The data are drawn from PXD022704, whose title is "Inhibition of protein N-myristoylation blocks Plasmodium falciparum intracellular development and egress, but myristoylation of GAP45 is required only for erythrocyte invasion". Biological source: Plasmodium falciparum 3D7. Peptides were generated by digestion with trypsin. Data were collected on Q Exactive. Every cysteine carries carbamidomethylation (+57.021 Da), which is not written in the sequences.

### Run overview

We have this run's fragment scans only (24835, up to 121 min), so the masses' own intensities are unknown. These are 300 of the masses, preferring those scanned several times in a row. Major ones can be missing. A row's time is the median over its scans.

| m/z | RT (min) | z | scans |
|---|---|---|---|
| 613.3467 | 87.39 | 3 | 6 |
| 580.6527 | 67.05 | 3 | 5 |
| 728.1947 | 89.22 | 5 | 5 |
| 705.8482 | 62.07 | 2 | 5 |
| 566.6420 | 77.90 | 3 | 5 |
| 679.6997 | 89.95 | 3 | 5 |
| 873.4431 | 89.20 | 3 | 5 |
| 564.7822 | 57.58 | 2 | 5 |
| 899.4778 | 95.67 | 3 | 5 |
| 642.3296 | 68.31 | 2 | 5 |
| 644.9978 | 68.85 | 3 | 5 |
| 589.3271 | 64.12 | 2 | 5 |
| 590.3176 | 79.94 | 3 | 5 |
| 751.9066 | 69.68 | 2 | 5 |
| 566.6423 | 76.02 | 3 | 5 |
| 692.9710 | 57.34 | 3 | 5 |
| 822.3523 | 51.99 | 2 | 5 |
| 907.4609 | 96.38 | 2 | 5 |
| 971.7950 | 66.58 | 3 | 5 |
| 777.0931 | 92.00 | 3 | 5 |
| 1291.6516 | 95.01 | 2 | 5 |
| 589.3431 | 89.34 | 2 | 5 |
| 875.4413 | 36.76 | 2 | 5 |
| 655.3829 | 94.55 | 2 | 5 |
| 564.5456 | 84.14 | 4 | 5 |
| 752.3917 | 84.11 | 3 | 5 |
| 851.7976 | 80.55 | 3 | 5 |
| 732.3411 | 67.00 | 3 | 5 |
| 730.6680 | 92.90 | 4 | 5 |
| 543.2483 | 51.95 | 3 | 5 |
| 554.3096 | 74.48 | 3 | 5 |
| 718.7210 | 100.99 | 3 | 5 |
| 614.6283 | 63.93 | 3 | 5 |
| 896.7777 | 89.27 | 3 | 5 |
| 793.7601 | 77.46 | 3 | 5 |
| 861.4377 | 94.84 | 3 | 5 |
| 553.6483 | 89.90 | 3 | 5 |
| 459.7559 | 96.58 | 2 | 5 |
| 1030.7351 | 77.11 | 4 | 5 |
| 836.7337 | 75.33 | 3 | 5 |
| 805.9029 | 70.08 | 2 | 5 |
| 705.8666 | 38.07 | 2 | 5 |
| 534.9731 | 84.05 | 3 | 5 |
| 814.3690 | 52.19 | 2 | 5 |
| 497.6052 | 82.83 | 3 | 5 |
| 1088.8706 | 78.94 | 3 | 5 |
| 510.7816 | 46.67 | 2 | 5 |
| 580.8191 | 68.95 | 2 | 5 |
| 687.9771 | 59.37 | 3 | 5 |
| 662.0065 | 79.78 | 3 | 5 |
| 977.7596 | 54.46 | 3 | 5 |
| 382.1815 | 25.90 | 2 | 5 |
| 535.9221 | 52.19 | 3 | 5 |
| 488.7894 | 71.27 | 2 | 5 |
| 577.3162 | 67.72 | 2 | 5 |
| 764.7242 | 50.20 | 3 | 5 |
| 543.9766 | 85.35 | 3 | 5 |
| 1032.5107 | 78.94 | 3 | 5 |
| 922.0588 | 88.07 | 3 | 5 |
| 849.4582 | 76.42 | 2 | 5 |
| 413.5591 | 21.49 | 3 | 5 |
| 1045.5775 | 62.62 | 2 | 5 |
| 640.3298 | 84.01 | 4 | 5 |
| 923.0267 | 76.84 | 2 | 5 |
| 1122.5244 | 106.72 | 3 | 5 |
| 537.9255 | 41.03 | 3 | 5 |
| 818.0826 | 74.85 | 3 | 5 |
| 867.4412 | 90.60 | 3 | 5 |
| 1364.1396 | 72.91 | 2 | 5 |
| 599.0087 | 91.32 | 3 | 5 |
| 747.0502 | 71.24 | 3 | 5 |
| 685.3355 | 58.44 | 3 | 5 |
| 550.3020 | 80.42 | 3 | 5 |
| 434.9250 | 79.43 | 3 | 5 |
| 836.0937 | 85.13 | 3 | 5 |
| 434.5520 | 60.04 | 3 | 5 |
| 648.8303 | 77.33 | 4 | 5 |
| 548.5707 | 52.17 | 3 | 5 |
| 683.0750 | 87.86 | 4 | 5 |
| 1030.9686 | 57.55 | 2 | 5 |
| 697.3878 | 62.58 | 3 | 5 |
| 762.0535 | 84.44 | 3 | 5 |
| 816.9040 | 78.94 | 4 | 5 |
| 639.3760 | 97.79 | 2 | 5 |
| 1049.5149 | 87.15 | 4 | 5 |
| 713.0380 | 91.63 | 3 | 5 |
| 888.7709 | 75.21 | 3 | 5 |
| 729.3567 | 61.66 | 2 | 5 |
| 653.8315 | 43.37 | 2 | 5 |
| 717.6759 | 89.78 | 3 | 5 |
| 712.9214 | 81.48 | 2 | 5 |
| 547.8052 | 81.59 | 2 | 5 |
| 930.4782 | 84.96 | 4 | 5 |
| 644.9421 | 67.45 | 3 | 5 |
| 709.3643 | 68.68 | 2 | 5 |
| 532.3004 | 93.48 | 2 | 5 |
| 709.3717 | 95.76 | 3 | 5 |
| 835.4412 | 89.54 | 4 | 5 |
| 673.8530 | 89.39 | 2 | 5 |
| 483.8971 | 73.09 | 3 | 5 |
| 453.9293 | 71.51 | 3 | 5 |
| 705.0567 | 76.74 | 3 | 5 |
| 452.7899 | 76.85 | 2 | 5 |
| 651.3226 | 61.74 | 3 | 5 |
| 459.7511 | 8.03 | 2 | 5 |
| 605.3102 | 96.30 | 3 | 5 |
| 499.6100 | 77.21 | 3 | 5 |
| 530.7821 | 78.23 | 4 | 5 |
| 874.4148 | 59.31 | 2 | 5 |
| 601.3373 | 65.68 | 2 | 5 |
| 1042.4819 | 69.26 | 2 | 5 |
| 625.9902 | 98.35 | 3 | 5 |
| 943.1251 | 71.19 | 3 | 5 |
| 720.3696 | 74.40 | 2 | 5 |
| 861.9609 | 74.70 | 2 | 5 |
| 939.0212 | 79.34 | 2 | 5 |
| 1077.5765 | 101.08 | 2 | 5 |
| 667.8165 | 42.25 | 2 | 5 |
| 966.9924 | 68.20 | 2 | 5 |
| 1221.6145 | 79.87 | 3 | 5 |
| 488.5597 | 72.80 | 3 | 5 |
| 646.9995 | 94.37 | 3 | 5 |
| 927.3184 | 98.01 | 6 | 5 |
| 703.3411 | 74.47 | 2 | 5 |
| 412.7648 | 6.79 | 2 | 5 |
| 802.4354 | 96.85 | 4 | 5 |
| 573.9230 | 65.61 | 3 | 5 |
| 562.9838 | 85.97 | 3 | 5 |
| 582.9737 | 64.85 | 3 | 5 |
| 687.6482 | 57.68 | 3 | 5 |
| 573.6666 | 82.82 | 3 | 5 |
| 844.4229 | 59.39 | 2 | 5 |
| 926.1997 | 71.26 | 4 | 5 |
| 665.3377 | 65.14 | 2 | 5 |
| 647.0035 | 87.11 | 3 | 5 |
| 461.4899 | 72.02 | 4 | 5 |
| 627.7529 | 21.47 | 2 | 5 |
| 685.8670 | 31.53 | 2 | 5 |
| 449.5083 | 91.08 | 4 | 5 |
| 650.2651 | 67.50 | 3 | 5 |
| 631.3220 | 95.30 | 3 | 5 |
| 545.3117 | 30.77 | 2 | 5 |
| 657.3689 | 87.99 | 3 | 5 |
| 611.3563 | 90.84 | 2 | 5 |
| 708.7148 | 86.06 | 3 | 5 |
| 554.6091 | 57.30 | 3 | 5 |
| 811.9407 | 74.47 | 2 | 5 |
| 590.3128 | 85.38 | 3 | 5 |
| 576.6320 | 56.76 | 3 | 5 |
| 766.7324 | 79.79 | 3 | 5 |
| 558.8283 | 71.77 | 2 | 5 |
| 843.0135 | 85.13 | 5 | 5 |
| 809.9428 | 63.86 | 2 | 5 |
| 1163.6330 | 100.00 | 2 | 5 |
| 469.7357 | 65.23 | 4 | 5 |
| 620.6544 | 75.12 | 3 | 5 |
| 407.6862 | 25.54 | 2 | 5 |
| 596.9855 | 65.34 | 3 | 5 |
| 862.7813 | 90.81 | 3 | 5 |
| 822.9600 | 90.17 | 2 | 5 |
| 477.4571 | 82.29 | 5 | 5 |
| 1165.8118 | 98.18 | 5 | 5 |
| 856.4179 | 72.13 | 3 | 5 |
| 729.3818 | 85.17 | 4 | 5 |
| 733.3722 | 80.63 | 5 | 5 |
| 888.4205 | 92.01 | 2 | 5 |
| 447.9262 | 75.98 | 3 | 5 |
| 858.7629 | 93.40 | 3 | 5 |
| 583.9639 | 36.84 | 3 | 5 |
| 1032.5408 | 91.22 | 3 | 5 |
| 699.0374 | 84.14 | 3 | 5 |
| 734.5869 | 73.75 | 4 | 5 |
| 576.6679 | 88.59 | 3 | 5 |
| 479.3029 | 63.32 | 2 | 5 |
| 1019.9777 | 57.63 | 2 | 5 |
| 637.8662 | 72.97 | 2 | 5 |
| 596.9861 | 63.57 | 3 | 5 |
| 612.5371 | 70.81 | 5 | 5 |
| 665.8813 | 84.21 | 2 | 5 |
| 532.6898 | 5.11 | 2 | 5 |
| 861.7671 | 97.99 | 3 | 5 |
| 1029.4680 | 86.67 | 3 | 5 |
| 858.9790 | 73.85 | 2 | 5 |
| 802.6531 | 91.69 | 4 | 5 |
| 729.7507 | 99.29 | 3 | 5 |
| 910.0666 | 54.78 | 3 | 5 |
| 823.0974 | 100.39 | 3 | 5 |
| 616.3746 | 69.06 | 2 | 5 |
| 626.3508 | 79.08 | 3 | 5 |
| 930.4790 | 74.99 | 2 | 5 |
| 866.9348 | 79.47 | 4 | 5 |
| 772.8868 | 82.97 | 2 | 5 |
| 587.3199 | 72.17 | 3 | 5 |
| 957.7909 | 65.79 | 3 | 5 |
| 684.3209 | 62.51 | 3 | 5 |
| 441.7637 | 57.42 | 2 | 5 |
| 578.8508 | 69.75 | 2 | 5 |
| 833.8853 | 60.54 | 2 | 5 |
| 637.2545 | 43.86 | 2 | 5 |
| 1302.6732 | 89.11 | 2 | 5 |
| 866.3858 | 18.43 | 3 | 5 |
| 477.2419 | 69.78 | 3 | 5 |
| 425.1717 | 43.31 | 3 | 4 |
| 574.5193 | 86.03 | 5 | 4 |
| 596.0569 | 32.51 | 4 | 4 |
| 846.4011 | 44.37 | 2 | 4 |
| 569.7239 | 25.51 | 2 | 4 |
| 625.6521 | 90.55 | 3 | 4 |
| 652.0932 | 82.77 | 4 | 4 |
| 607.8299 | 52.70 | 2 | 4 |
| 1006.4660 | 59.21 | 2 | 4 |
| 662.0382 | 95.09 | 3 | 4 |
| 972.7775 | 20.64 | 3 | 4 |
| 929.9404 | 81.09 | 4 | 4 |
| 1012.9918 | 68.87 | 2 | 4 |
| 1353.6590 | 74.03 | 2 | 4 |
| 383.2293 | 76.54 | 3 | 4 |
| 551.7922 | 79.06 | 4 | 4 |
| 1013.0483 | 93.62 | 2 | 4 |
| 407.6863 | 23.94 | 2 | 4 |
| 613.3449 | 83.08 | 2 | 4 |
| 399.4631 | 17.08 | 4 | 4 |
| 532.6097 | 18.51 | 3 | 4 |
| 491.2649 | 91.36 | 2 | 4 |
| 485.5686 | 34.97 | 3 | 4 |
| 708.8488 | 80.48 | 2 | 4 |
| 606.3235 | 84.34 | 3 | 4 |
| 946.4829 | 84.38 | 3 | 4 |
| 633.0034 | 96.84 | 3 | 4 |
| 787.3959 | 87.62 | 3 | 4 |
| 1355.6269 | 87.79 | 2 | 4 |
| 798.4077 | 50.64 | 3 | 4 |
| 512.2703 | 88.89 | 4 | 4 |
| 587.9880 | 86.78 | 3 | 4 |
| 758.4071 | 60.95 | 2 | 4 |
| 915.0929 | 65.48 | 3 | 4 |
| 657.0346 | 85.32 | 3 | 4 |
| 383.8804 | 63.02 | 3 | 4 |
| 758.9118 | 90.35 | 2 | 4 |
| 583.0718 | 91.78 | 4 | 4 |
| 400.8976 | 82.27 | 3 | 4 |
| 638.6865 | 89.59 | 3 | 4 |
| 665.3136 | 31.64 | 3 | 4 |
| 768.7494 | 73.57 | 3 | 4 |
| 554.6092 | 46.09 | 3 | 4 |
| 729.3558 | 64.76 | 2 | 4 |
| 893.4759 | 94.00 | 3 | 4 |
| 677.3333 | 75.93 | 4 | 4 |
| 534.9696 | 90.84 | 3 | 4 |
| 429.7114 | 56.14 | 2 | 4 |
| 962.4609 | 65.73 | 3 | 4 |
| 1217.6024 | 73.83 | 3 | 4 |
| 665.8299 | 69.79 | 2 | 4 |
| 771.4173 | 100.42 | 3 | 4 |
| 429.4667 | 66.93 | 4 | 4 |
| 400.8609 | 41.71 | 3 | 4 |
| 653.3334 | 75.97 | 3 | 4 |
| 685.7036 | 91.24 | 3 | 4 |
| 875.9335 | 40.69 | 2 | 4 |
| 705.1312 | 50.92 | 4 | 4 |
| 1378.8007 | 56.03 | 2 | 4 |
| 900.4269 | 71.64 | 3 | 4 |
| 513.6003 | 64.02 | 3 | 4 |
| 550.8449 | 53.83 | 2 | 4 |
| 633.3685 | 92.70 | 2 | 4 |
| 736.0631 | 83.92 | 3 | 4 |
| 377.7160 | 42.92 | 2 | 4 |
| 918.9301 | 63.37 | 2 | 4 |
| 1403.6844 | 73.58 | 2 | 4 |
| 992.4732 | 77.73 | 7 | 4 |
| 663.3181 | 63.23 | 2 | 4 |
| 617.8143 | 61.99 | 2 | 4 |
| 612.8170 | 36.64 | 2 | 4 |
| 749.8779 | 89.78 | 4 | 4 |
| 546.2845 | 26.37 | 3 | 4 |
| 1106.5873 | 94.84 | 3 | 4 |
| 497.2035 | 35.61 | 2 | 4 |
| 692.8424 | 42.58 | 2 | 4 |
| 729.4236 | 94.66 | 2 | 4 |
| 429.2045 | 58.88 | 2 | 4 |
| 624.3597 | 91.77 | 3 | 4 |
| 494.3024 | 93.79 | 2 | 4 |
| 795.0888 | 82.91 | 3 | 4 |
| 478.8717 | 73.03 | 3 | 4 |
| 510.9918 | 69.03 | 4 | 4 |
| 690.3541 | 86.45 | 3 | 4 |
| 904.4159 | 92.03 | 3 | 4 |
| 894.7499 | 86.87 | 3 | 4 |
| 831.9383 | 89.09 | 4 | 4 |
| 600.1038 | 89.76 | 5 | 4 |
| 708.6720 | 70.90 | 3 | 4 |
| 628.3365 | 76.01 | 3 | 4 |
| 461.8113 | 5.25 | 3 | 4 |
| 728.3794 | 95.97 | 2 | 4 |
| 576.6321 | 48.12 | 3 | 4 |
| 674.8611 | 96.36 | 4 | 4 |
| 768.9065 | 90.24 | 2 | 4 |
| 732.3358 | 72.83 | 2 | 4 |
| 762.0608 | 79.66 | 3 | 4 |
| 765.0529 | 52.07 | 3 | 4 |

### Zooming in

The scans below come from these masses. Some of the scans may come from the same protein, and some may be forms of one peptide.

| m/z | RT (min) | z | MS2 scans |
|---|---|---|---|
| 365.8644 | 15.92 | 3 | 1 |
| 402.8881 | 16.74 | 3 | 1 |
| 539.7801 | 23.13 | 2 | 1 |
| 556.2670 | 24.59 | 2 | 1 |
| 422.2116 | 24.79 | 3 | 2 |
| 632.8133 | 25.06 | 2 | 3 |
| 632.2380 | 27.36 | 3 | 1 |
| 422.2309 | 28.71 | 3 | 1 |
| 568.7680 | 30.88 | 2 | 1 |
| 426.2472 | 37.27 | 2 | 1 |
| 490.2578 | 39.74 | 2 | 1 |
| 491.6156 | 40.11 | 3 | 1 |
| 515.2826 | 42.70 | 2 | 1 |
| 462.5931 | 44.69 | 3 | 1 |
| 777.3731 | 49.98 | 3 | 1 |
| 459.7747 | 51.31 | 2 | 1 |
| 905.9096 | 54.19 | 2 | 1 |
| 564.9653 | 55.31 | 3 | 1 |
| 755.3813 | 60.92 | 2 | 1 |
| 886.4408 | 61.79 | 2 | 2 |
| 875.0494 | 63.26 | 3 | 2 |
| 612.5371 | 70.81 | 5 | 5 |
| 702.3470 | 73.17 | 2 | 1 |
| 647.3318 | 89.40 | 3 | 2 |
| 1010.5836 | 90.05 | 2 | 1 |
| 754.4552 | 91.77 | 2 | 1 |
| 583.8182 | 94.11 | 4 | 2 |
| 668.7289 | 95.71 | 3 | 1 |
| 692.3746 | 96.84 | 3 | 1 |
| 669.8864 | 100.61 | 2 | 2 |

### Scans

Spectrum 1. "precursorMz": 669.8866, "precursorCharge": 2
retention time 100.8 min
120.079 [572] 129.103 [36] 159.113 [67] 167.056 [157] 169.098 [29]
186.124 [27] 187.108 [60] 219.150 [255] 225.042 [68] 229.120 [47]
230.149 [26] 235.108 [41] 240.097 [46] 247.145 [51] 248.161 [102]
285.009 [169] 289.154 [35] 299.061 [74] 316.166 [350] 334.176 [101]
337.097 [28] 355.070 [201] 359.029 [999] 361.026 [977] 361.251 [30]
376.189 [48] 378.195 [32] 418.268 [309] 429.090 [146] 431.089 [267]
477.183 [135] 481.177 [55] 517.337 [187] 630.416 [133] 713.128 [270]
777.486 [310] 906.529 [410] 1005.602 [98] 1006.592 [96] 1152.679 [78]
Possible identities:
1. VSFVEFLVGITK, 99%
Peak annotations: 120.079: imm F, 906.529: y8+, 316.166: b3-H2O+, 777.486: y7+, 418.268: y4+, 219.150: int FV-CO, 517.337: y5+, 630.416: y6+, 248.161: y2+, 334.176: b3+, 1005.602: y9+, 1152.679: y10+, 159.113: a2+, 187.108: b2+, 247.145: int FV, 376.189: int FVE, 229.120: int VE, 235.108: int SF, 129.103: y1-H2O+, 361.251: y3+, 169.098: b2-H2O+, 230.149: y2-H2O+

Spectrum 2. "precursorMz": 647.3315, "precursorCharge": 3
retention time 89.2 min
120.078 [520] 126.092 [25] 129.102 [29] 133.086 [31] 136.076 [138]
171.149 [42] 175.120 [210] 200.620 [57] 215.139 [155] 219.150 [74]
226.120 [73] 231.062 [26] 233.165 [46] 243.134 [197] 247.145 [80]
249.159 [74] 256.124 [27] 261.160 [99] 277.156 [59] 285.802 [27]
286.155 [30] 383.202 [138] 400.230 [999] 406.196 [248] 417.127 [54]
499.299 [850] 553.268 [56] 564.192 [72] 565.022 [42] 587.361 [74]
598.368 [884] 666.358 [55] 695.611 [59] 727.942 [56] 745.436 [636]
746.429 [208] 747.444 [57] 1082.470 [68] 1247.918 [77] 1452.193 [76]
Possible identities: unidentified

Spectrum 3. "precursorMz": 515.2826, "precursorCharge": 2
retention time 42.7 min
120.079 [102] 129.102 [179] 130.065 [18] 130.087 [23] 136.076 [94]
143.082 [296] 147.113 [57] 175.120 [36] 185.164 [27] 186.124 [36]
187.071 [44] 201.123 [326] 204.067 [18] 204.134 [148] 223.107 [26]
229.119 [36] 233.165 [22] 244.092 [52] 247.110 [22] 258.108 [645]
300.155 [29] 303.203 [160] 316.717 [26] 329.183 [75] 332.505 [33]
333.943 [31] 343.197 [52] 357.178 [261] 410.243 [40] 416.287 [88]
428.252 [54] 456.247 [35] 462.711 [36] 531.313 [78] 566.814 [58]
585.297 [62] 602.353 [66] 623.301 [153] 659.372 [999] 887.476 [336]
Possible identities:
1. AADIGADLVGK, 99%
Peak annotations: 659.372: y7+, 258.108: b3+, 887.476: y9+, 201.123: int DI-CO, 143.082: b2+, 357.178: int ADIG, 129.102: y1-H2O+, 303.203: y3+, 204.134: y2+, 416.287: y4+, 531.313: y5+, 602.353: y6+, 147.113: y1+, 244.092: int GAD, 187.071: int AD, 186.124: y2-H2O+, 229.119: int DI, 300.155: int ADI, 130.087: y1-NH3+

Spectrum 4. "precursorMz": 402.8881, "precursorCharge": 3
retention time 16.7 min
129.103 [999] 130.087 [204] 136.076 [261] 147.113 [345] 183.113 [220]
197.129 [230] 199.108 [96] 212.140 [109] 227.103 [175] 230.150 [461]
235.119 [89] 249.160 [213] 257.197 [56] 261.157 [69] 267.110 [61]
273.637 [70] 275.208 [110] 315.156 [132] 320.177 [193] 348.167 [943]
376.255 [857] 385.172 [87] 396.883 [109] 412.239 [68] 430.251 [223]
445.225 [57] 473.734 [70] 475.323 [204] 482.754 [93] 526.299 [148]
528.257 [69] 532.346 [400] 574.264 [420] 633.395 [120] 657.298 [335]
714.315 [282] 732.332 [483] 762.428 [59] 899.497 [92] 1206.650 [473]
Possible identities:
1. [Gln->pyro-Glu]-QVHPETGVTKK, 99%
Peak annotations: 129.103: y1-H2O+, 348.167: b3+, 376.255: y3+, 732.332: b7+, 1206.650: parent+, 230.150: int TK, 574.264: b5+, 532.346: y5+, 147.113: y1+, 657.298: b6-H2O+, 714.315: b7-H2O+, 430.251: y8++, 183.113: a2+, 130.087: y1-NH3+, 475.323: y4+, 320.177: a3+, 227.103: int PE, 633.395: y6+, 275.208: y2+, 212.140: int TK-H2O, 396.883: parent-H2O+++, 199.108: int PE-CO, 235.119: int HP, 385.172: int PETG, 762.428: y7+, 445.225: b4+, 257.197: y2-H2O+

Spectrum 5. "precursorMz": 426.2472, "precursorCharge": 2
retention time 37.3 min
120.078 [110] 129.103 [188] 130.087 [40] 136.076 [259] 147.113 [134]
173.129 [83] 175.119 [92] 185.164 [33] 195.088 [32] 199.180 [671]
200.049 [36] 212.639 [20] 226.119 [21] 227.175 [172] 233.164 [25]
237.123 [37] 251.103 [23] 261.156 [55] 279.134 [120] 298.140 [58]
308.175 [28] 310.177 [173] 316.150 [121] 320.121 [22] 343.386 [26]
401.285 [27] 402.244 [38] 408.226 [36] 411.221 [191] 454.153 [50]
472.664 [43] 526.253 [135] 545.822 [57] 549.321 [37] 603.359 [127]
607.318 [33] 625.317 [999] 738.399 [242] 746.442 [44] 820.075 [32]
Possible identities:
1. LLVDTYK, 98%
Peak annotations: 625.317: y5+, 199.180: a2+, 136.076: imm Y, 738.399: y6+, 411.221: y3+, 129.103: y1-H2O+, 310.177: y2+, 227.175: b2+, 526.253: y4+, 147.113: y1+, 316.150: int VDT, 298.140: int VDT-H2O, 130.087: y1-NH3+, 607.318: y5-H2O+

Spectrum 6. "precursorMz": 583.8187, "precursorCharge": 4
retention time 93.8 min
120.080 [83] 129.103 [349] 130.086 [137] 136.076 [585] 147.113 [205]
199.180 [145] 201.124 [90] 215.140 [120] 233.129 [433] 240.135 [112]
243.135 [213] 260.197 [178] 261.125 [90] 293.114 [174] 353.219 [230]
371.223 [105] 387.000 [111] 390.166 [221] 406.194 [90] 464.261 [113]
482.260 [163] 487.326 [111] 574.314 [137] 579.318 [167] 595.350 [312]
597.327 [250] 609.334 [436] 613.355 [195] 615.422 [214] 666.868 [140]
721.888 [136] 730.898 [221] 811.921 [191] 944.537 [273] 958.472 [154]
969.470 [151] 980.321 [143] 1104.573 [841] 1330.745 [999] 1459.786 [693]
Possible identities:
1. EKLELPYELLCDVDKNLLK, 99%
Peak annotations: 1330.745: y11+, 1104.573: y9+, 1459.786: y12+, 136.076: imm Y, 609.334: y10++, 233.129: int PY-CO, 129.103: y1-H2O+, 595.350: b5-H2O+, 944.537: y8+, 353.219: b3-H2O+, 390.166: int PYE, 615.422: y5+, 243.135: int LE, 147.113: y1+, 613.355: b5+, 811.921: y13++, 260.197: y2+, 293.114: int YE, 579.318: parent-H2O++++, 482.260: b4-H2O+, 130.086: y1-NH3+, 721.888: y12-NH3++, 215.140: int LE-CO, 464.261: y8-NH3++, 240.135: b2-H2O+, 487.326: y4+, 371.223: b3+, 261.125: int PY

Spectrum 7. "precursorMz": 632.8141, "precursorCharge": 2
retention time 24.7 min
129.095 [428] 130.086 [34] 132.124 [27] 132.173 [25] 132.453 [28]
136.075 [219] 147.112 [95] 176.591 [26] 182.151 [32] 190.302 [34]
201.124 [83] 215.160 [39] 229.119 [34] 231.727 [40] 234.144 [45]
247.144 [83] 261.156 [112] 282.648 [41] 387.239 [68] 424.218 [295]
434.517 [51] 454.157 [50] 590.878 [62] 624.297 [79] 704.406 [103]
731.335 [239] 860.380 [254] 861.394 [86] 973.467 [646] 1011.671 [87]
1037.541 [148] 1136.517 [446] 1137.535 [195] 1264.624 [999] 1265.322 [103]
Possible identities:
1. KYIESGYYGGK, 99%
Peak annotations: 1264.624: parent+, 973.467: y9+, 1136.517: y10+, 424.218: y4+, 860.380: y8+, 731.335: y7+, 136.075: imm Y, 261.156: y3+, 147.112: y1+, 624.297: parent-NH3++, 387.239: b3-H2O+, 130.086: y1-NH3+

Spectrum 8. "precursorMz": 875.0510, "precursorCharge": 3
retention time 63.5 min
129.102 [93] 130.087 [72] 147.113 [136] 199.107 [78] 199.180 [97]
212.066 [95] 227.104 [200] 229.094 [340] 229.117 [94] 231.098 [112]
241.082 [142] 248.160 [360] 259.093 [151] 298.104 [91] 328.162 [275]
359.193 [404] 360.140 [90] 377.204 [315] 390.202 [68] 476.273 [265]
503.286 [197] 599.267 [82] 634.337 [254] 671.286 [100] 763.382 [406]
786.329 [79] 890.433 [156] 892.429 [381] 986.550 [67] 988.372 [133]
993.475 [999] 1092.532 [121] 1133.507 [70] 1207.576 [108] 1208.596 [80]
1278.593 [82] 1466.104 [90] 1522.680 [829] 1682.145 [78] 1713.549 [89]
Possible identities:
1. NNVDDLDSDVEEADVTEESAVETK, 99%
Peak annotations: 993.475: y9+, 763.382: y7+, 359.193: y3-H2O+, 892.429: y8+, 248.160: y2+, 229.094: b2+, 377.204: y3+, 328.162: b3+, 476.273: y4+, 634.337: y6+, 259.093: int EE, 241.082: int EE-H2O, 147.113: y1+, 988.372: b9+, 1092.532: y10+, 231.098: int TE, 1207.576: y11+, 212.066: b2-NH3+, 229.117: int DL, 129.102: y1-H2O+, 360.140: int TEE, 1278.593: y12+, 786.329: b7+, 130.087: y1-NH3+

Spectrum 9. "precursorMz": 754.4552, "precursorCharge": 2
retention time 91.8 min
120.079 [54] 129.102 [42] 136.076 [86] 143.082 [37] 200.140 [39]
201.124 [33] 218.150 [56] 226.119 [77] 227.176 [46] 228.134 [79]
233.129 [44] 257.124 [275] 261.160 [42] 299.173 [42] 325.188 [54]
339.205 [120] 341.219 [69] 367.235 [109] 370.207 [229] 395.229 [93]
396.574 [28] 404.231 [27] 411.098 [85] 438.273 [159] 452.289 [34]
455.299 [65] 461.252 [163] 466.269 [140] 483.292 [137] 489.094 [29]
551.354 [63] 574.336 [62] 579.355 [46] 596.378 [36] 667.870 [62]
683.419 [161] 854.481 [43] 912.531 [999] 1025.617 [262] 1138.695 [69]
Possible identities:
1. AANLLLPQLIGWAK, 99%
Peak annotations: 912.531: y8+, 257.124: b3+, 1025.617: y9+, 370.207: b4+, 461.252: y4+, 683.419: y12++, 466.269: b5-NH3+, 483.292: b5+, 339.205: int LPQ, 228.134: int NL, 226.119: int PQ, 341.219: int NLL, 1138.695: y10+, 455.299: a5+, 574.336: y5+, 218.150: y2+, 227.176: int LL, 579.355: b6-NH3+, 299.173: int ANL, 129.102: y1-H2O+, 200.140: y2-H2O+, 143.082: b2+, 596.378: b6+, 452.289: int LLPQ, 201.124: y2-NH3+, 404.231: y3+

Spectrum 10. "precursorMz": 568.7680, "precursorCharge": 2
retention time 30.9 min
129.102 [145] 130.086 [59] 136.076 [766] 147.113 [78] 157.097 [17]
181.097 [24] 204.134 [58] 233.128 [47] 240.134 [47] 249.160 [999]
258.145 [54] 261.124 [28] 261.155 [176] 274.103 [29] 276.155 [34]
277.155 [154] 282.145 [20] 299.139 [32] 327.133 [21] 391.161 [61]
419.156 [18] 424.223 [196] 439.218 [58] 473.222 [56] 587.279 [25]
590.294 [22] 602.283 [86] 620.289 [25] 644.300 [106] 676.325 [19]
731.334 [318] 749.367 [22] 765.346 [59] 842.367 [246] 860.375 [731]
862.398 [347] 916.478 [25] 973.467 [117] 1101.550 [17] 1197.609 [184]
Relative to scan 7, this peptide measures about 128.09 Da lighter. The peaks in common include that scan's y1+, y3+, y4+, y7+, y8+ and y9+.
Possible identities:
1. YIESGYYGGK, 99%
Peak annotations: 249.160: a2+, 136.076: imm Y, 860.375: y8+, 731.334: y7+, 842.367: y8-H2O+, 424.223: y4+, 261.155: y3+, 277.155: b2+, 129.102: y1-H2O+, 973.467: y9+, 644.300: y6+, 147.113: y1+, 130.086: y1-NH3+, 204.134: y2+, 299.139: int YY-CO, 274.103: int ESG, 587.279: y5+, 327.133: int YY
Another precursor seems to contribute: EKFPSSPPTTPPSPAKTDEQK [z=4] - 258.145: b2+, 620.289: y5+, 676.325: b6+, 916.478: y8+, 1197.609: y11+

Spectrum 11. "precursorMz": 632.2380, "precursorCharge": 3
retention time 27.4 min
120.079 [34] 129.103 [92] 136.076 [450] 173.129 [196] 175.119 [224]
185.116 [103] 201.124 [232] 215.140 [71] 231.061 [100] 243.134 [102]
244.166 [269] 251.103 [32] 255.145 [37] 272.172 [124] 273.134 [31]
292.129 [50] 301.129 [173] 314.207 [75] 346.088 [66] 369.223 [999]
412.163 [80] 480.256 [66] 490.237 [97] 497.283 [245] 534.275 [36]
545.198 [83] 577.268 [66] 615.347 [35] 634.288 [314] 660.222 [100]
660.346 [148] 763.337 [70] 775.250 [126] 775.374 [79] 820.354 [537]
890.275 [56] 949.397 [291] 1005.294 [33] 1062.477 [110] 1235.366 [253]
Possible identities:
1. HYEDDDDDDDYQPPR, 99%
Peak annotations: 369.223: y3+, 136.076: imm Y, 1235.366: b10+, 497.283: y4+, 175.119: y1+, 301.129: b2+, 660.346: y5+, 775.250: b6+, 272.172: y2+, 185.116: y3++, 660.222: b5+, 231.061: int DD, 545.198: b4+, 412.163: b3-H2O+, 775.374: y6+, 346.088: int DDD, 480.256: y4-NH3+, 890.275: b7+, 292.129: int YQ, 255.145: y2-NH3+, 1005.294: b8+, 273.134: a2+

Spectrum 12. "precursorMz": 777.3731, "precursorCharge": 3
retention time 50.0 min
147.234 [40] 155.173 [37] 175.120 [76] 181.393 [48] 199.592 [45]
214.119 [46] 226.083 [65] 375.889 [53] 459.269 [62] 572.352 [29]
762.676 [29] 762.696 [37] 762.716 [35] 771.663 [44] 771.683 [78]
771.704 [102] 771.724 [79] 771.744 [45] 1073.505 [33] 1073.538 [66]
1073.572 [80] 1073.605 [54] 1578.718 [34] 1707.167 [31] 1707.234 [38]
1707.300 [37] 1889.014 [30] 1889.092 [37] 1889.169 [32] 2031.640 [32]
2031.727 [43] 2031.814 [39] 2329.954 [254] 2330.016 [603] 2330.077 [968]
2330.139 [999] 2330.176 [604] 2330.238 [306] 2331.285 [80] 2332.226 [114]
Possible identities: no reliable match

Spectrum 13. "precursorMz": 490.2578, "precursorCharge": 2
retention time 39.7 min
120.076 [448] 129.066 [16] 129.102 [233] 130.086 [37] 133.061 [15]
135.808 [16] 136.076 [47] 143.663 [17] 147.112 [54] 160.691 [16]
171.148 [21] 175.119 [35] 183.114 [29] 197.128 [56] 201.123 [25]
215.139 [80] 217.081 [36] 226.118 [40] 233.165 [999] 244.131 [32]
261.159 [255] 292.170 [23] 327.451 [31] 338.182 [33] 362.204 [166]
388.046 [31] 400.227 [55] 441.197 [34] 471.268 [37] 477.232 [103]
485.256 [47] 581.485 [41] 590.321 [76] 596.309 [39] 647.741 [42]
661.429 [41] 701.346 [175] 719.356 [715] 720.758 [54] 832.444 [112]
Possible identities:
1. FIELDTNK, 99%
Peak annotations: 233.165: a2+, 719.356: b6+, 261.159: b2+, 129.102: y1-H2O+, 701.346: b6-H2O+, 362.204: y3+, 832.444: y7+, 477.232: y4+, 590.321: y5+, 147.112: y1+, 130.086: y1-NH3+, 217.081: int DT, 244.131: y2-NH3+

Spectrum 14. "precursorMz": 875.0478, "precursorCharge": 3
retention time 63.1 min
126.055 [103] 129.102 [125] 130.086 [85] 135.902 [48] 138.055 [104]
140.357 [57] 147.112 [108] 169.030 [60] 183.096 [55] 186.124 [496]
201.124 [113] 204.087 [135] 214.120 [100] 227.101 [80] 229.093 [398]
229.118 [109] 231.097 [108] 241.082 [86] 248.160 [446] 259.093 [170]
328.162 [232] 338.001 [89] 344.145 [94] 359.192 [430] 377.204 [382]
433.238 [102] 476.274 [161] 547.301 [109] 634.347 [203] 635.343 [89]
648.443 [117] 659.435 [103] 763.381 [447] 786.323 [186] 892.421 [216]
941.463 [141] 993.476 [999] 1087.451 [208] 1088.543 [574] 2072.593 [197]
The same precursor as scan 8 and at about the same time. Shared peaks include that scan's y1+, y2+, y3+, y4+, y6+, y7+, y8+ and y9+.
Possible identities:
1. NNVDDLDSDVEEADVTEESAVETK, 99%
Peak annotations: 993.476: y9+, 186.124: int NV-CO, 763.381: y7+, 248.160: y2+, 359.192: y3-H2O+, 229.093: b2+, 377.204: y3+, 328.162: b3+, 892.421: y8+, 1087.451: b10+, 634.347: y6+, 786.323: b7+, 259.093: int EE, 476.274: y4+, 129.102: y1-H2O+, 201.124: int VT, 229.118: int DL, 547.301: y5+, 147.112: y1+, 231.097: int TE, 214.120: int NV, 344.145: int DDL, 241.082: int EE-H2O, 130.086: y1-NH3+

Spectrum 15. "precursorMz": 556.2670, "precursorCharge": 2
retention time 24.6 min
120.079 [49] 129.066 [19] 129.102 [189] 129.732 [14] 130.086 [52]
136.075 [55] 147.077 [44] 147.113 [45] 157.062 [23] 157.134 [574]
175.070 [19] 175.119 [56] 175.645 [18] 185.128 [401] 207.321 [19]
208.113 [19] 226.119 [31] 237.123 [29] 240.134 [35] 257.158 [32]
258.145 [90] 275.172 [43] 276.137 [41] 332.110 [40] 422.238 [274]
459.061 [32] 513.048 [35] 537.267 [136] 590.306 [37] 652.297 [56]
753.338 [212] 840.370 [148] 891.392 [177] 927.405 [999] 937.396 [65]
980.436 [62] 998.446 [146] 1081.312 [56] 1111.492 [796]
Possible identities:
1. LASSTDDFQK, 99%
Peak annotations: 927.405: y8+, 157.134: a2+, 185.128: b2+, 422.238: y3+, 753.338: y6+, 129.102: y1-H2O+, 840.370: y7+, 998.446: y9+, 537.267: y4+, 258.145: y2-NH3+, 980.436: y9-H2O+, 652.297: y5+, 130.086: y1-NH3+, 120.079: imm F, 147.113: y1+, 147.077: int SS-CO, 275.172: y2+, 332.110: int TDD, 257.158: y2-H2O+, 157.062: int SS-H2O, 175.070: int SS

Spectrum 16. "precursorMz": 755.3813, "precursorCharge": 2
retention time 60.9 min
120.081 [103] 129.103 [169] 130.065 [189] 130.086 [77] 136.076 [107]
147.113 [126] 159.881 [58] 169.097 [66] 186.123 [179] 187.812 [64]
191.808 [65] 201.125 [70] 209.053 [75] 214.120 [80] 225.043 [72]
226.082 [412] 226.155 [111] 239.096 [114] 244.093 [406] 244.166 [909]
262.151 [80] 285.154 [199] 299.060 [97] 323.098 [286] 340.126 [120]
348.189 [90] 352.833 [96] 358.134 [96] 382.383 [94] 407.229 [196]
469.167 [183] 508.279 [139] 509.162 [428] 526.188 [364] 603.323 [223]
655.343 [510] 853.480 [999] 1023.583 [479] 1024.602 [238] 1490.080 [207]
Possible identities:
1. ENNEGIVVFTYPK, 99%
Peak annotations: 853.480: y7+, 244.166: y2+, 655.343: y5+, 1023.583: y9+, 226.082: b2-H2O+, 244.093: b2+, 526.188: b5-H2O+, 407.229: y3+, 469.167: b4-H2O+, 129.103: y1-H2O+, 508.279: y4+, 147.113: y1+, 340.126: b3-H2O+, 226.155: y2-H2O+, 136.076: imm Y, 120.081: imm F, 358.134: b3+, 348.189: int VFT, 130.086: y1-NH3+

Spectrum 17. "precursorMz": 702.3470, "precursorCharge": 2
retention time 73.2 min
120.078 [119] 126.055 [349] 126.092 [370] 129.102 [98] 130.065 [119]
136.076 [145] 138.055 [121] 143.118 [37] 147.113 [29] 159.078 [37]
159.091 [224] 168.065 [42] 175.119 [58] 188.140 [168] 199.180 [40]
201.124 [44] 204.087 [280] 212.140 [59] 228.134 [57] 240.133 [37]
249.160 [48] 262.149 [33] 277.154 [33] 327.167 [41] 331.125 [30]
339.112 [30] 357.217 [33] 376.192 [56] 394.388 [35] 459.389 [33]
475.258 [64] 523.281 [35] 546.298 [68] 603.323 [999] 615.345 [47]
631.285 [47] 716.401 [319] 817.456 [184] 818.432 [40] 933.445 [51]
Possible identities: none found

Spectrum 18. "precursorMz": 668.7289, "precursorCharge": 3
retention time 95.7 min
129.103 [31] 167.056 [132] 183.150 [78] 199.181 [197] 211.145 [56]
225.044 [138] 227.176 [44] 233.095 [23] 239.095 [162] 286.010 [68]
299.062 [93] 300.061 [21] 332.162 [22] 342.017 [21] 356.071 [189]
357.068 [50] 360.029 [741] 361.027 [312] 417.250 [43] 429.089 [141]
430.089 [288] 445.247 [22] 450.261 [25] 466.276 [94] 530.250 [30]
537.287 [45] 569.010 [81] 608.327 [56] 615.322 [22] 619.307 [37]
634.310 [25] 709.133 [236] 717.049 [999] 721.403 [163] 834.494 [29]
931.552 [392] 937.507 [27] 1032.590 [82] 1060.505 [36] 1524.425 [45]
Possible identities:
1. LISTITMVITPLIASTTTK, 90%
Peak annotations: 931.552: y9+, 199.181: a2+, 721.403: y7+, 466.276: y9++, 1032.590: y10+, 608.327: y6+, 537.287: y5+, 227.176: b2+, 129.103: y1-H2O+, 834.494: y8+, 450.261: y4+, 332.162: int TMV, 445.247: int ITMV

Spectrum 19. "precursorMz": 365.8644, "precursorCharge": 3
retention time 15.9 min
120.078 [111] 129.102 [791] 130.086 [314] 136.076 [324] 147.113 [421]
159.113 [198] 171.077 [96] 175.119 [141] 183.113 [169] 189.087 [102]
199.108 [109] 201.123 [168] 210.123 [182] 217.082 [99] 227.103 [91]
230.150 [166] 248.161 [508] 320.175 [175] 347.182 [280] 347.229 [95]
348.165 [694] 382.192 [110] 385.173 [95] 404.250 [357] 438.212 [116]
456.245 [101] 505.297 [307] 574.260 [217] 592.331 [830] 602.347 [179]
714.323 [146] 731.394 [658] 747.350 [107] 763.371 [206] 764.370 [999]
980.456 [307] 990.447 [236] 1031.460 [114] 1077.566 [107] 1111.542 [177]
Possible identities:
1. QVHPETGVTK, 99%
Peak annotations: 129.102: y1-H2O+, 348.165: b3-NH3+, 731.394: y7+, 248.161: y2+, 147.113: y1+, 404.250: y4+, 130.086: y1-NH3+, 505.297: y5+, 347.182: b3-H2O+, 574.260: b5-NH3+, 210.123: b2-H2O+, 230.150: y2-H2O+, 347.229: y3+, 385.173: int PETG

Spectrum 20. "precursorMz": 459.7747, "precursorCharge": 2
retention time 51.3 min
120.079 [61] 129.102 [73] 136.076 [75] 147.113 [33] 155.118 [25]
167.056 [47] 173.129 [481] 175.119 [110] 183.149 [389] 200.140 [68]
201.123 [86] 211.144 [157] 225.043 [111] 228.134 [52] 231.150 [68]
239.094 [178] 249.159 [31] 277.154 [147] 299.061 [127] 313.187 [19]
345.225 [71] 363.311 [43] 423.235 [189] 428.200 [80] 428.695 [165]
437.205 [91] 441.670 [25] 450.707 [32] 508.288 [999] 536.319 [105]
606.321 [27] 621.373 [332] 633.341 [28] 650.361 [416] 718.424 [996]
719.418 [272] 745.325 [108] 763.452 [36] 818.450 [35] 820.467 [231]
Possible identities:
1. SIPIYLGR, 85%
2. anything else, 15%
Peak annotations: 508.288: y4+, 718.424: y6+, 173.129: a2+, 183.149: int IP-CO, 621.373: y5+, 211.144: int IP, 277.154: int IY, 175.119: y1+, 201.123: b2+, 136.076: imm Y, 345.225: y3+, 249.159: int IY-CO

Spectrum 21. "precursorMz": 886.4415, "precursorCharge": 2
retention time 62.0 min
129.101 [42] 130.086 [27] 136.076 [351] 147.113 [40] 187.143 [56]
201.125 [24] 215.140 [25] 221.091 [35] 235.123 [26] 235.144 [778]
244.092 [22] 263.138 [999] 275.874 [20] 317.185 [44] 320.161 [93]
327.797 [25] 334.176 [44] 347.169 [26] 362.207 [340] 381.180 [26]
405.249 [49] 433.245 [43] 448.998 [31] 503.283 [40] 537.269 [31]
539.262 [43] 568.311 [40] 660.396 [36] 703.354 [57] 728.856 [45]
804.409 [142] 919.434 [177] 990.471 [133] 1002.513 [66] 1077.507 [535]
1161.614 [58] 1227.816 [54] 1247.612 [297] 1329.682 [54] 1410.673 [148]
Possible identities:
1. YVVYGLSADTAEDQLK, 99%
Peak annotations: 263.138: b2+, 235.144: a2+, 1077.507: y10+, 136.076: imm Y, 362.207: b3+, 1247.612: y12+, 919.434: y8+, 1410.673: y13+, 804.409: y7+, 990.471: y9+, 320.161: int VYG, 703.354: y6+, 334.176: int YGL, 433.245: int VYGL, 539.262: y10++, 129.101: y1-H2O+, 503.283: y4+, 147.113: y1+, 221.091: int YG, 130.086: y1-NH3+, 201.125: int LS, 244.092: int DQ

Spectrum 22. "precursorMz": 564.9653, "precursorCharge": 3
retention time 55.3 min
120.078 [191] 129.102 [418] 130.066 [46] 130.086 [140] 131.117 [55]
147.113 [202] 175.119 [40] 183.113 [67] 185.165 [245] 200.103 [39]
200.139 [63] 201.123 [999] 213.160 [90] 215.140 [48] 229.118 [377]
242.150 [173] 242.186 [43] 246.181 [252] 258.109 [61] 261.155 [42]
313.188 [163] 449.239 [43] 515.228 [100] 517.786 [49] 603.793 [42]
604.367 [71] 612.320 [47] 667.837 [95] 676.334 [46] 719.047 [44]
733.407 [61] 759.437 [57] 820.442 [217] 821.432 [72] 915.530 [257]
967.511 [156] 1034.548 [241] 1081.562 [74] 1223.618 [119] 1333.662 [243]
Possible identities:
1. DLLQAANFSETDIKK, 99%
Peak annotations: 201.123: a2+, 129.102: y1-H2O+, 229.118: b2+, 1333.662: y12-H2O+, 820.442: y7+, 147.113: y1+, 120.078: imm F, 242.150: int LQ, 313.188: int LQA, 967.511: y8+, 130.086: y1-NH3+, 1223.618: y11+, 667.837: y12-NH3++, 1081.562: y9+, 604.367: y5+, 733.407: y6+, 612.320: y11++, 242.186: int IK, 200.103: int QA

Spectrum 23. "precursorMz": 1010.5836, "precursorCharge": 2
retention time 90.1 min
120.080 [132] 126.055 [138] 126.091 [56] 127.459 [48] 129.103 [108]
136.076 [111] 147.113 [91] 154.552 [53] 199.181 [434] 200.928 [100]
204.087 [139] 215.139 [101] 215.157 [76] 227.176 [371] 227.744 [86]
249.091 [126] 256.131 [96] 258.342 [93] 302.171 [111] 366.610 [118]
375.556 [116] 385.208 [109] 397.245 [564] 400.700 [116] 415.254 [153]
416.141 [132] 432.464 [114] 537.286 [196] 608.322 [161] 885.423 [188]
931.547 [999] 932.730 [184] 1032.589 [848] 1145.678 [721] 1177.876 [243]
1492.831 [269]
Compared with scan 18, this peptide measures about 15.99 Da heavier. The peaks in common include scan 18's b2+, y5+, y6+, y9+ and y10+.
Possible identities:
1. LISTITM[Oxidation]VITPLIASTTTK, 99%
Peak annotations: 931.547: y9+, 1032.589: y10+, 1145.678: y11+, 397.245: b4-H2O+, 199.181: a2+, 227.176: b2+, 1492.831: y14+, 537.286: y5+, 608.322: y6+, 415.254: b4+, 249.091: int TM[Oxidation], 302.171: int IST, 129.103: y1-H2O+, 215.139: int TI, 147.113: y1+

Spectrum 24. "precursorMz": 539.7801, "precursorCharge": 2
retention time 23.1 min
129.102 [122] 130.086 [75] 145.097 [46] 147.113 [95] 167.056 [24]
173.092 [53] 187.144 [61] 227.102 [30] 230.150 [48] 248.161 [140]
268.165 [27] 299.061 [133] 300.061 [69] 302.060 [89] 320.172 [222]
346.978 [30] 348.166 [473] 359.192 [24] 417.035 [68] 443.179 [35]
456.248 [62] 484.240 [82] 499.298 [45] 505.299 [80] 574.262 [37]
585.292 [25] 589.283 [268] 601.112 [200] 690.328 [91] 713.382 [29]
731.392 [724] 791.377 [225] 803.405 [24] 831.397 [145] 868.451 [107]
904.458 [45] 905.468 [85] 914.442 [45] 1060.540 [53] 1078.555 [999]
Compared with scan 19, this peptide measures about 17.03 Da lighter. Shared peaks include that scan's y1+, y2+, y5+ and y7+.
Possible identities:
1. [Gln->pyro-Glu]-QVHPETGVTK, 99%
Peak annotations: 1078.555: parent+, 731.392: y7+, 348.166: b3+, 320.172: a3+, 831.397: b8+, 248.161: y2+, 129.102: y1-H2O+, 868.451: y8+, 147.113: y1+, 484.240: int PETGV, 505.299: y5+, 130.086: y1-NH3+, 230.150: y2-H2O+, 914.442: b9-H2O+, 574.262: b5+, 227.102: int PE, 713.382: y7-H2O+, 585.292: int PETGVT, 803.405: a8+, 359.192: int TGVT

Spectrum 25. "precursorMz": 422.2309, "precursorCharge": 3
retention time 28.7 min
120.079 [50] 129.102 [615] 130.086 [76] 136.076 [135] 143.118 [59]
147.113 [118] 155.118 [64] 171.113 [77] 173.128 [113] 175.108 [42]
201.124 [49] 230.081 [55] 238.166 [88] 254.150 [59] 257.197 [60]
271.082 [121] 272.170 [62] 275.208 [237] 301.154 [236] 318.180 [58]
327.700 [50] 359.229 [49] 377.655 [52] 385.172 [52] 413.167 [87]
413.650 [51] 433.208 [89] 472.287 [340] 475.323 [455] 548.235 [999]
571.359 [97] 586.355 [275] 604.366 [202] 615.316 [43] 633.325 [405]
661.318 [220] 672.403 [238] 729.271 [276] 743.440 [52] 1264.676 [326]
Possible identities:
1. DVGEFLEKLSK, 90%
Peak annotations: 548.235: b5+, 129.102: y1-H2O+, 475.323: y4+, 633.325: a6+, 1264.676: parent+, 586.355: y5-H2O+, 661.318: b6+, 604.366: y5+, 147.113: y1+, 433.208: int VGEF, 238.166: y4++, 130.086: y1-NH3+, 120.079: imm F, 359.229: y6++

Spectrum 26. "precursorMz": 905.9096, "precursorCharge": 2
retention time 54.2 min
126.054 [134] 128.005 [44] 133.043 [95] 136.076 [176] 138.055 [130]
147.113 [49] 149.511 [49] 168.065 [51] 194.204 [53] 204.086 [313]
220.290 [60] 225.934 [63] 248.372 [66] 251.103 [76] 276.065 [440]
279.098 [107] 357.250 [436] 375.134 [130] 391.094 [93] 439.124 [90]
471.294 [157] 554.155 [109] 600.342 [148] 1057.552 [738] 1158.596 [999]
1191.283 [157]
Possible identities:
1. YDCDVTSEQLENPLK, 99%
Peak annotations: 1158.596: y10+, 1057.552: y9+, 276.065: int DC, 357.250: y3+, 136.076: imm Y, 471.294: y4+, 600.342: y5+, 375.134: int CDV, 554.155: b4+, 279.098: b2+, 133.043: imm C(cam), 391.094: int DCD, 439.124: b3+, 251.103: a2+, 147.113: y1+

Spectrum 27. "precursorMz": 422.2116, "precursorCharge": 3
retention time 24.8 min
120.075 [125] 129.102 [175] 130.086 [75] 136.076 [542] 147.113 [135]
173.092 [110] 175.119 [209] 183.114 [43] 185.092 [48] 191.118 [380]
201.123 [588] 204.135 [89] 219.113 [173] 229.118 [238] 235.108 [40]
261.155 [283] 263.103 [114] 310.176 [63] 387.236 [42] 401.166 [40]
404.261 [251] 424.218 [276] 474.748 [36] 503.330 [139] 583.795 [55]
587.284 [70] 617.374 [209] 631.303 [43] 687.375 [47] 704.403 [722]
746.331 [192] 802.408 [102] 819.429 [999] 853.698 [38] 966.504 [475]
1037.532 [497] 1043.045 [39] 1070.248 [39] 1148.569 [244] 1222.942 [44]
Same neutral mass as scan 7, in a different charge state and at about the same time. The peaks in common include scan 7's y1+, y3+ and y4+.
Possible identities:
1. KYIESGYYGGK, 99%
Peak annotations: 136.076: imm Y, 261.155: y3+, 424.218: y4+, 129.102: y1-H2O+, 147.113: y1+, 204.135: y2+, 130.086: y1-NH3+, 587.284: y5+, 387.236: b3-H2O+

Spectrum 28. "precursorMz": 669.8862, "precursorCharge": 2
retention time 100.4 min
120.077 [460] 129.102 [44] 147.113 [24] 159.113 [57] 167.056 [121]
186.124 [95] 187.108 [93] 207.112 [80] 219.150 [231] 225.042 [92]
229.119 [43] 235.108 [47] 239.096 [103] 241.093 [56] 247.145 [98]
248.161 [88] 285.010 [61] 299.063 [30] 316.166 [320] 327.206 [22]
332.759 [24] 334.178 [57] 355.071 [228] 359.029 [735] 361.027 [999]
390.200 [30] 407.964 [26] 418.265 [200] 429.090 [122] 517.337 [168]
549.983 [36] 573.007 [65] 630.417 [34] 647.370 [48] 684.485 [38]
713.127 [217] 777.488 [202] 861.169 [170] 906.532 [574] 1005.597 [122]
The same precursor as scan 1 and at about the same time. The peaks in common include scan 1's b3+, y2+, y4+, y5+, y6+, y7+, y8+ and y9+.
Possible identities:
1. VSFVEFLVGITK, 99%
Peak annotations: 906.532: y8+, 316.166: b3-H2O+, 777.488: y7+, 418.265: y4+, 517.337: y5+, 1005.597: y9+, 187.108: b2+, 248.161: y2+, 159.113: a2+, 334.178: b3+, 129.102: y1-H2O+, 630.417: y6+, 390.200: int EFL, 147.113: y1+

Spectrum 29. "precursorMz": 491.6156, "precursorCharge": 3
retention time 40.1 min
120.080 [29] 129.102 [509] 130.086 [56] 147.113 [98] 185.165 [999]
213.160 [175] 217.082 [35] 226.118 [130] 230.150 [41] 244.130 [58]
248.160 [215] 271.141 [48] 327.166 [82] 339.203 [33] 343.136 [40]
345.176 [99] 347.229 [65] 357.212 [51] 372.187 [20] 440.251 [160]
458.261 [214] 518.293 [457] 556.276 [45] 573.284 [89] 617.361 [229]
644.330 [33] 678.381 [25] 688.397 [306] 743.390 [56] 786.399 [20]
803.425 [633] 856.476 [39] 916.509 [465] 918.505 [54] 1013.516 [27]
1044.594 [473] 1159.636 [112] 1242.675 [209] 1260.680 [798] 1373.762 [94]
Possible identities:
1. VITDKLDAVGNVTK, 99%
Peak annotations: 185.165: a2+, 1260.680: y12+, 803.425: y8+, 129.102: y1-H2O+, 916.509: y9+, 518.293: y5+, 688.397: y7+, 617.361: y6+, 248.160: y2+, 458.261: int ITDK, 1242.675: y12-H2O+, 213.160: b2+, 1159.636: y11+, 345.176: int TDK, 147.113: y1+, 1373.762: y13+, 327.166: int TDK-H2O, 347.229: y3+, 244.130: int DK, 130.086: y1-NH3+, 357.212: int DKL, 271.141: int VGN, 230.150: y2-H2O+, 856.476: b8+, 217.082: int TD, 678.381: y13-H2O++, 786.399: y8-NH3+, 372.187: int GNVT

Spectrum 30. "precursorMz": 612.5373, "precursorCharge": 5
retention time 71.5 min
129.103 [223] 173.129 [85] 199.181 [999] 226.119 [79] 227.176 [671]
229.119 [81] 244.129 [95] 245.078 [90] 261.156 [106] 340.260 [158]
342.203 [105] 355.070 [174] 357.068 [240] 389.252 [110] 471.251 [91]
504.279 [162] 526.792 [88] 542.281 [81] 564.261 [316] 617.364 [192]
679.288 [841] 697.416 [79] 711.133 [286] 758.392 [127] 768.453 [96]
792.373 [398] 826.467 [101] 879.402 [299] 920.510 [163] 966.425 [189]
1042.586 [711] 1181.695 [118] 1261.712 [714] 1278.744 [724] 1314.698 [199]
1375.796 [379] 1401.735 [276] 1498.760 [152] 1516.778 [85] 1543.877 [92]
Possible identities: no confident match
Several fragments fit a peptide of similar m/z: ILLLDEATSSLDSNSEK [z=3] - 227.176: b2+, 340.260: b3+, 564.261: y5+, 679.288: y6+, 697.416: b6+, 768.453: b7+, 792.373: y7+, 879.402: y8+

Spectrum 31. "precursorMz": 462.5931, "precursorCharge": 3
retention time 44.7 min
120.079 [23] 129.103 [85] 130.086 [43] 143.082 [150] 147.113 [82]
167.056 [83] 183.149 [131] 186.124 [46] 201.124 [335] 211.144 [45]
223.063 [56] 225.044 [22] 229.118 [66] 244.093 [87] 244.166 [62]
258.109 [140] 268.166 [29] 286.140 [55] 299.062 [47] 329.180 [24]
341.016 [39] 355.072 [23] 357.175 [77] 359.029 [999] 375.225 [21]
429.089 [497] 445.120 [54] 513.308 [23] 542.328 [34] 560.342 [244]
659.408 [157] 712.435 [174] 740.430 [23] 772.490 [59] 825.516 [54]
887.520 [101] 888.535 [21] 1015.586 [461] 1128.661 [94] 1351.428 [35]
Relative to scan 3, this peptide measures about 356.21 Da heavier. The peaks in common include that scan's b2+, b3+ and y1+. Moved by the same mass: scan 3's y2+ to 560.342 (y5+ here), y3+ to 659.408 (y6+ here), y4+ to 772.490 (y7+ here), y5+ to 887.520 (y8+ here), y7+ to 1015.586 (y10+ here).
Possible identities:
1. AADIGADLVGKVEK, 99%
Peak annotations: 1015.586: y10+, 560.342: y5+, 659.408: y6+, 143.082: b2+, 258.109: b3+, 887.520: y8+, 1128.661: y11+, 244.093: int GAD, 129.103: y1-H2O+, 147.113: y1+, 357.175: int ADIG, 772.490: y7+, 286.140: int DIG, 130.086: y1-NH3+, 542.328: y5-H2O+, 375.225: y3+

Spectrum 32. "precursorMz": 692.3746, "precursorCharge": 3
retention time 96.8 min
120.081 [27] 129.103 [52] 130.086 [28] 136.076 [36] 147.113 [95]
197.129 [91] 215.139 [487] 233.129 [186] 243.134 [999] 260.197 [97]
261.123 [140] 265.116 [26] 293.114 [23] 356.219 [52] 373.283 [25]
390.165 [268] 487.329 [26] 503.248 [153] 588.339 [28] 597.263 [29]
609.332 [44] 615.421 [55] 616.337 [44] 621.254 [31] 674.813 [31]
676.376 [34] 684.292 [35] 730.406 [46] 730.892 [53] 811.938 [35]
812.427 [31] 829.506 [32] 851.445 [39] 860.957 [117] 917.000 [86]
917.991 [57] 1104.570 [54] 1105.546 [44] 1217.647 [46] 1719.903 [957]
Relative to scan 6, the neutral mass is about 257.14 Da lighter. Recurring here: scan 6's y1+, y2+, y4+, y5+, y9+, y10++ and y13++. Moved by the same mass: that scan's b5+ to 356.219 (b3+ here).
Possible identities:
1. LELPYELLCDVDKNLLK, 99%
Peak annotations: 243.134: b2+, 1719.903: y14+, 215.139: a2+, 390.165: int PYE, 233.129: int PY-CO, 503.248: int ELPY, 261.123: int PY, 260.197: y2+, 147.113: y1+, 917.000: y15++, 615.421: y5+, 1104.570: y9+, 356.219: b3+, 129.103: y1-H2O+, 1217.647: y10+, 730.406: y12++, 609.332: y10++, 616.337: b5+, 851.445: y14-H2O++, 136.076: imm Y, 811.938: y13++, 829.506: y7+, 588.339: a5+, 130.086: y1-NH3+, 487.329: y4+, 265.116: int YE-CO, 373.283: y3+, 293.114: int YE

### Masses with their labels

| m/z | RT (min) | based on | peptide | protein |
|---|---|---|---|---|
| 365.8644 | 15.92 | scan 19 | QVHPETGVTK | Histone H2B (Q8IBV7) |
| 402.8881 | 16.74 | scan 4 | [Gln->pyro-Glu]-QVHPETGVTKK | Histone H2B (Q8IBV7) |
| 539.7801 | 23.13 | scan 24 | [Gln->pyro-Glu]-QVHPETGVTK | Histone H2B (Q8IBV7) |
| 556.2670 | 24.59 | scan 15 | LASSTDDFQK | Calcineurin subunit B (Q8IKV9) |
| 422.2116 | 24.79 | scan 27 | KYIESGYYGGK | H(+)-exporting diphosphatase (Q8I570) |
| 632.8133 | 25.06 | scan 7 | KYIESGYYGGK | H(+)-exporting diphosphatase (Q8I570) |
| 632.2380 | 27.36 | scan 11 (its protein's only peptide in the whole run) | HYEDDDDDDDYQPPR | Uncharacterized protein (C6KSL9) (rests on one peptide) |
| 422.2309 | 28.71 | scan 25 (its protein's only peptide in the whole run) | DVGEFLEKLSK | EMP1 protein (A0A5P1A0M3) (rests on one peptide) |
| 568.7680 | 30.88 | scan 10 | YIESGYYGGK | H(+)-exporting diphosphatase (Q8I570) |
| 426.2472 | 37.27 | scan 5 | LLVDTYK | N-acetylgalactosaminide beta-1,3-galactosyltransferase (O77361) |
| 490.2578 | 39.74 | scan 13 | FIELDTNK | Calcineurin subunit B (Q8IKV9) |
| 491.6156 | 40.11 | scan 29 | VITDKLDAVGNVTK | H(+)-exporting diphosphatase (Q8I570) |
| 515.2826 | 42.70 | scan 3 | AADIGADLVGK | H(+)-exporting diphosphatase (Q8I570) |
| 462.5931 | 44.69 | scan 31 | AADIGADLVGKVEK | H(+)-exporting diphosphatase (Q8I570) |
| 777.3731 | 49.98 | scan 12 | not assigned | - |
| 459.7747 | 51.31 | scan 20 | SIPIYLGR | N-acetylgalactosaminide beta-1,3-galactosyltransferase (O77361) |
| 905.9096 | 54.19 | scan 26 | YDCDVTSEQLENPLK | H(+)-exporting diphosphatase (Q8I570) |
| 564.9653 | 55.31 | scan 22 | DLLQAANFSETDIKK | Calcineurin subunit B (Q8IKV9) |
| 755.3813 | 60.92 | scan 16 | ENNEGIVVFTYPK | Peroxiredoxin (Q8IJD0) |
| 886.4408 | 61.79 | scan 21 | YVVYGLSADTAEDQLK | Peroxiredoxin (Q8IJD0) |
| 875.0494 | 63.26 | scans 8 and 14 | NNVDDLDSDVEEADVTEESAVETK | Early transcribed membrane protein 5 (A0A5K1K7X4) |
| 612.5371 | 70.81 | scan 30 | not assigned | - |
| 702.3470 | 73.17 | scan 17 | not assigned | - |
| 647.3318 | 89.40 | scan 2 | not assigned | - |
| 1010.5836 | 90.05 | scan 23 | LISTITM[Oxidation]VITPLIASTTTK | H(+)-exporting diphosphatase (Q8I570) |
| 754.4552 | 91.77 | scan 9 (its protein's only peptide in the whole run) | AANLLLPQLIGWAK | Single-stranded DNA-binding protein, putative (Q8I3Q6) (rests on one peptide) |
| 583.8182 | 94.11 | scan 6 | EKLELPYELLCDVDKNLLK | Peroxiredoxin (Q8IJD0) |
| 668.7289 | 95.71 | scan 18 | LISTITMVITPLIASTTTK | H(+)-exporting diphosphatase (Q8I570) |
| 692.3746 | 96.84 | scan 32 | LELPYELLCDVDKNLLK | Peroxiredoxin (Q8IJD0) |
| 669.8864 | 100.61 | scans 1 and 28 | VSFVEFLVGITK | Calcineurin subunit B (Q8IKV9) |

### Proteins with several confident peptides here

- Scans 1, 13, 15, 22 and 28: 4 peptides of Calcineurin subunit B (PF3D7_1451700, Q8IKV9). These scans cover residues 15-29, 34-41 and 77-98 of its 177 residues.
- Scans 3, 7, 10, 18, 23, 26, 27, 29 and 31: 7 peptides of H(+)-exporting diphosphatase (PF3D7_1235200, Q8I570). These scans cover residues 461-474, 620-634, 804-817, 993-1003 and 1035-1053 of its 1057 residues.
- Scans 4, 19 and 24: 2 peptides of Histone H2B (PF3D7_0714000, Q8IBV7). These scans cover residues 44-54 of its 123 residues.
- Scans 5 and 20: 2 peptides of N-acetylgalactosaminide beta-1,3-galactosyltransferase (PF3D7_0310400, O77361). These scans cover residues 87-93 and 780-787 of its 1294 residues.
- Scans 6, 16, 21 and 32: 4 peptides of Peroxiredoxin (PF3D7_1027300, Q8IJD0). These scans cover residues 38-50, 75-90 and 93-111 of its 393 residues.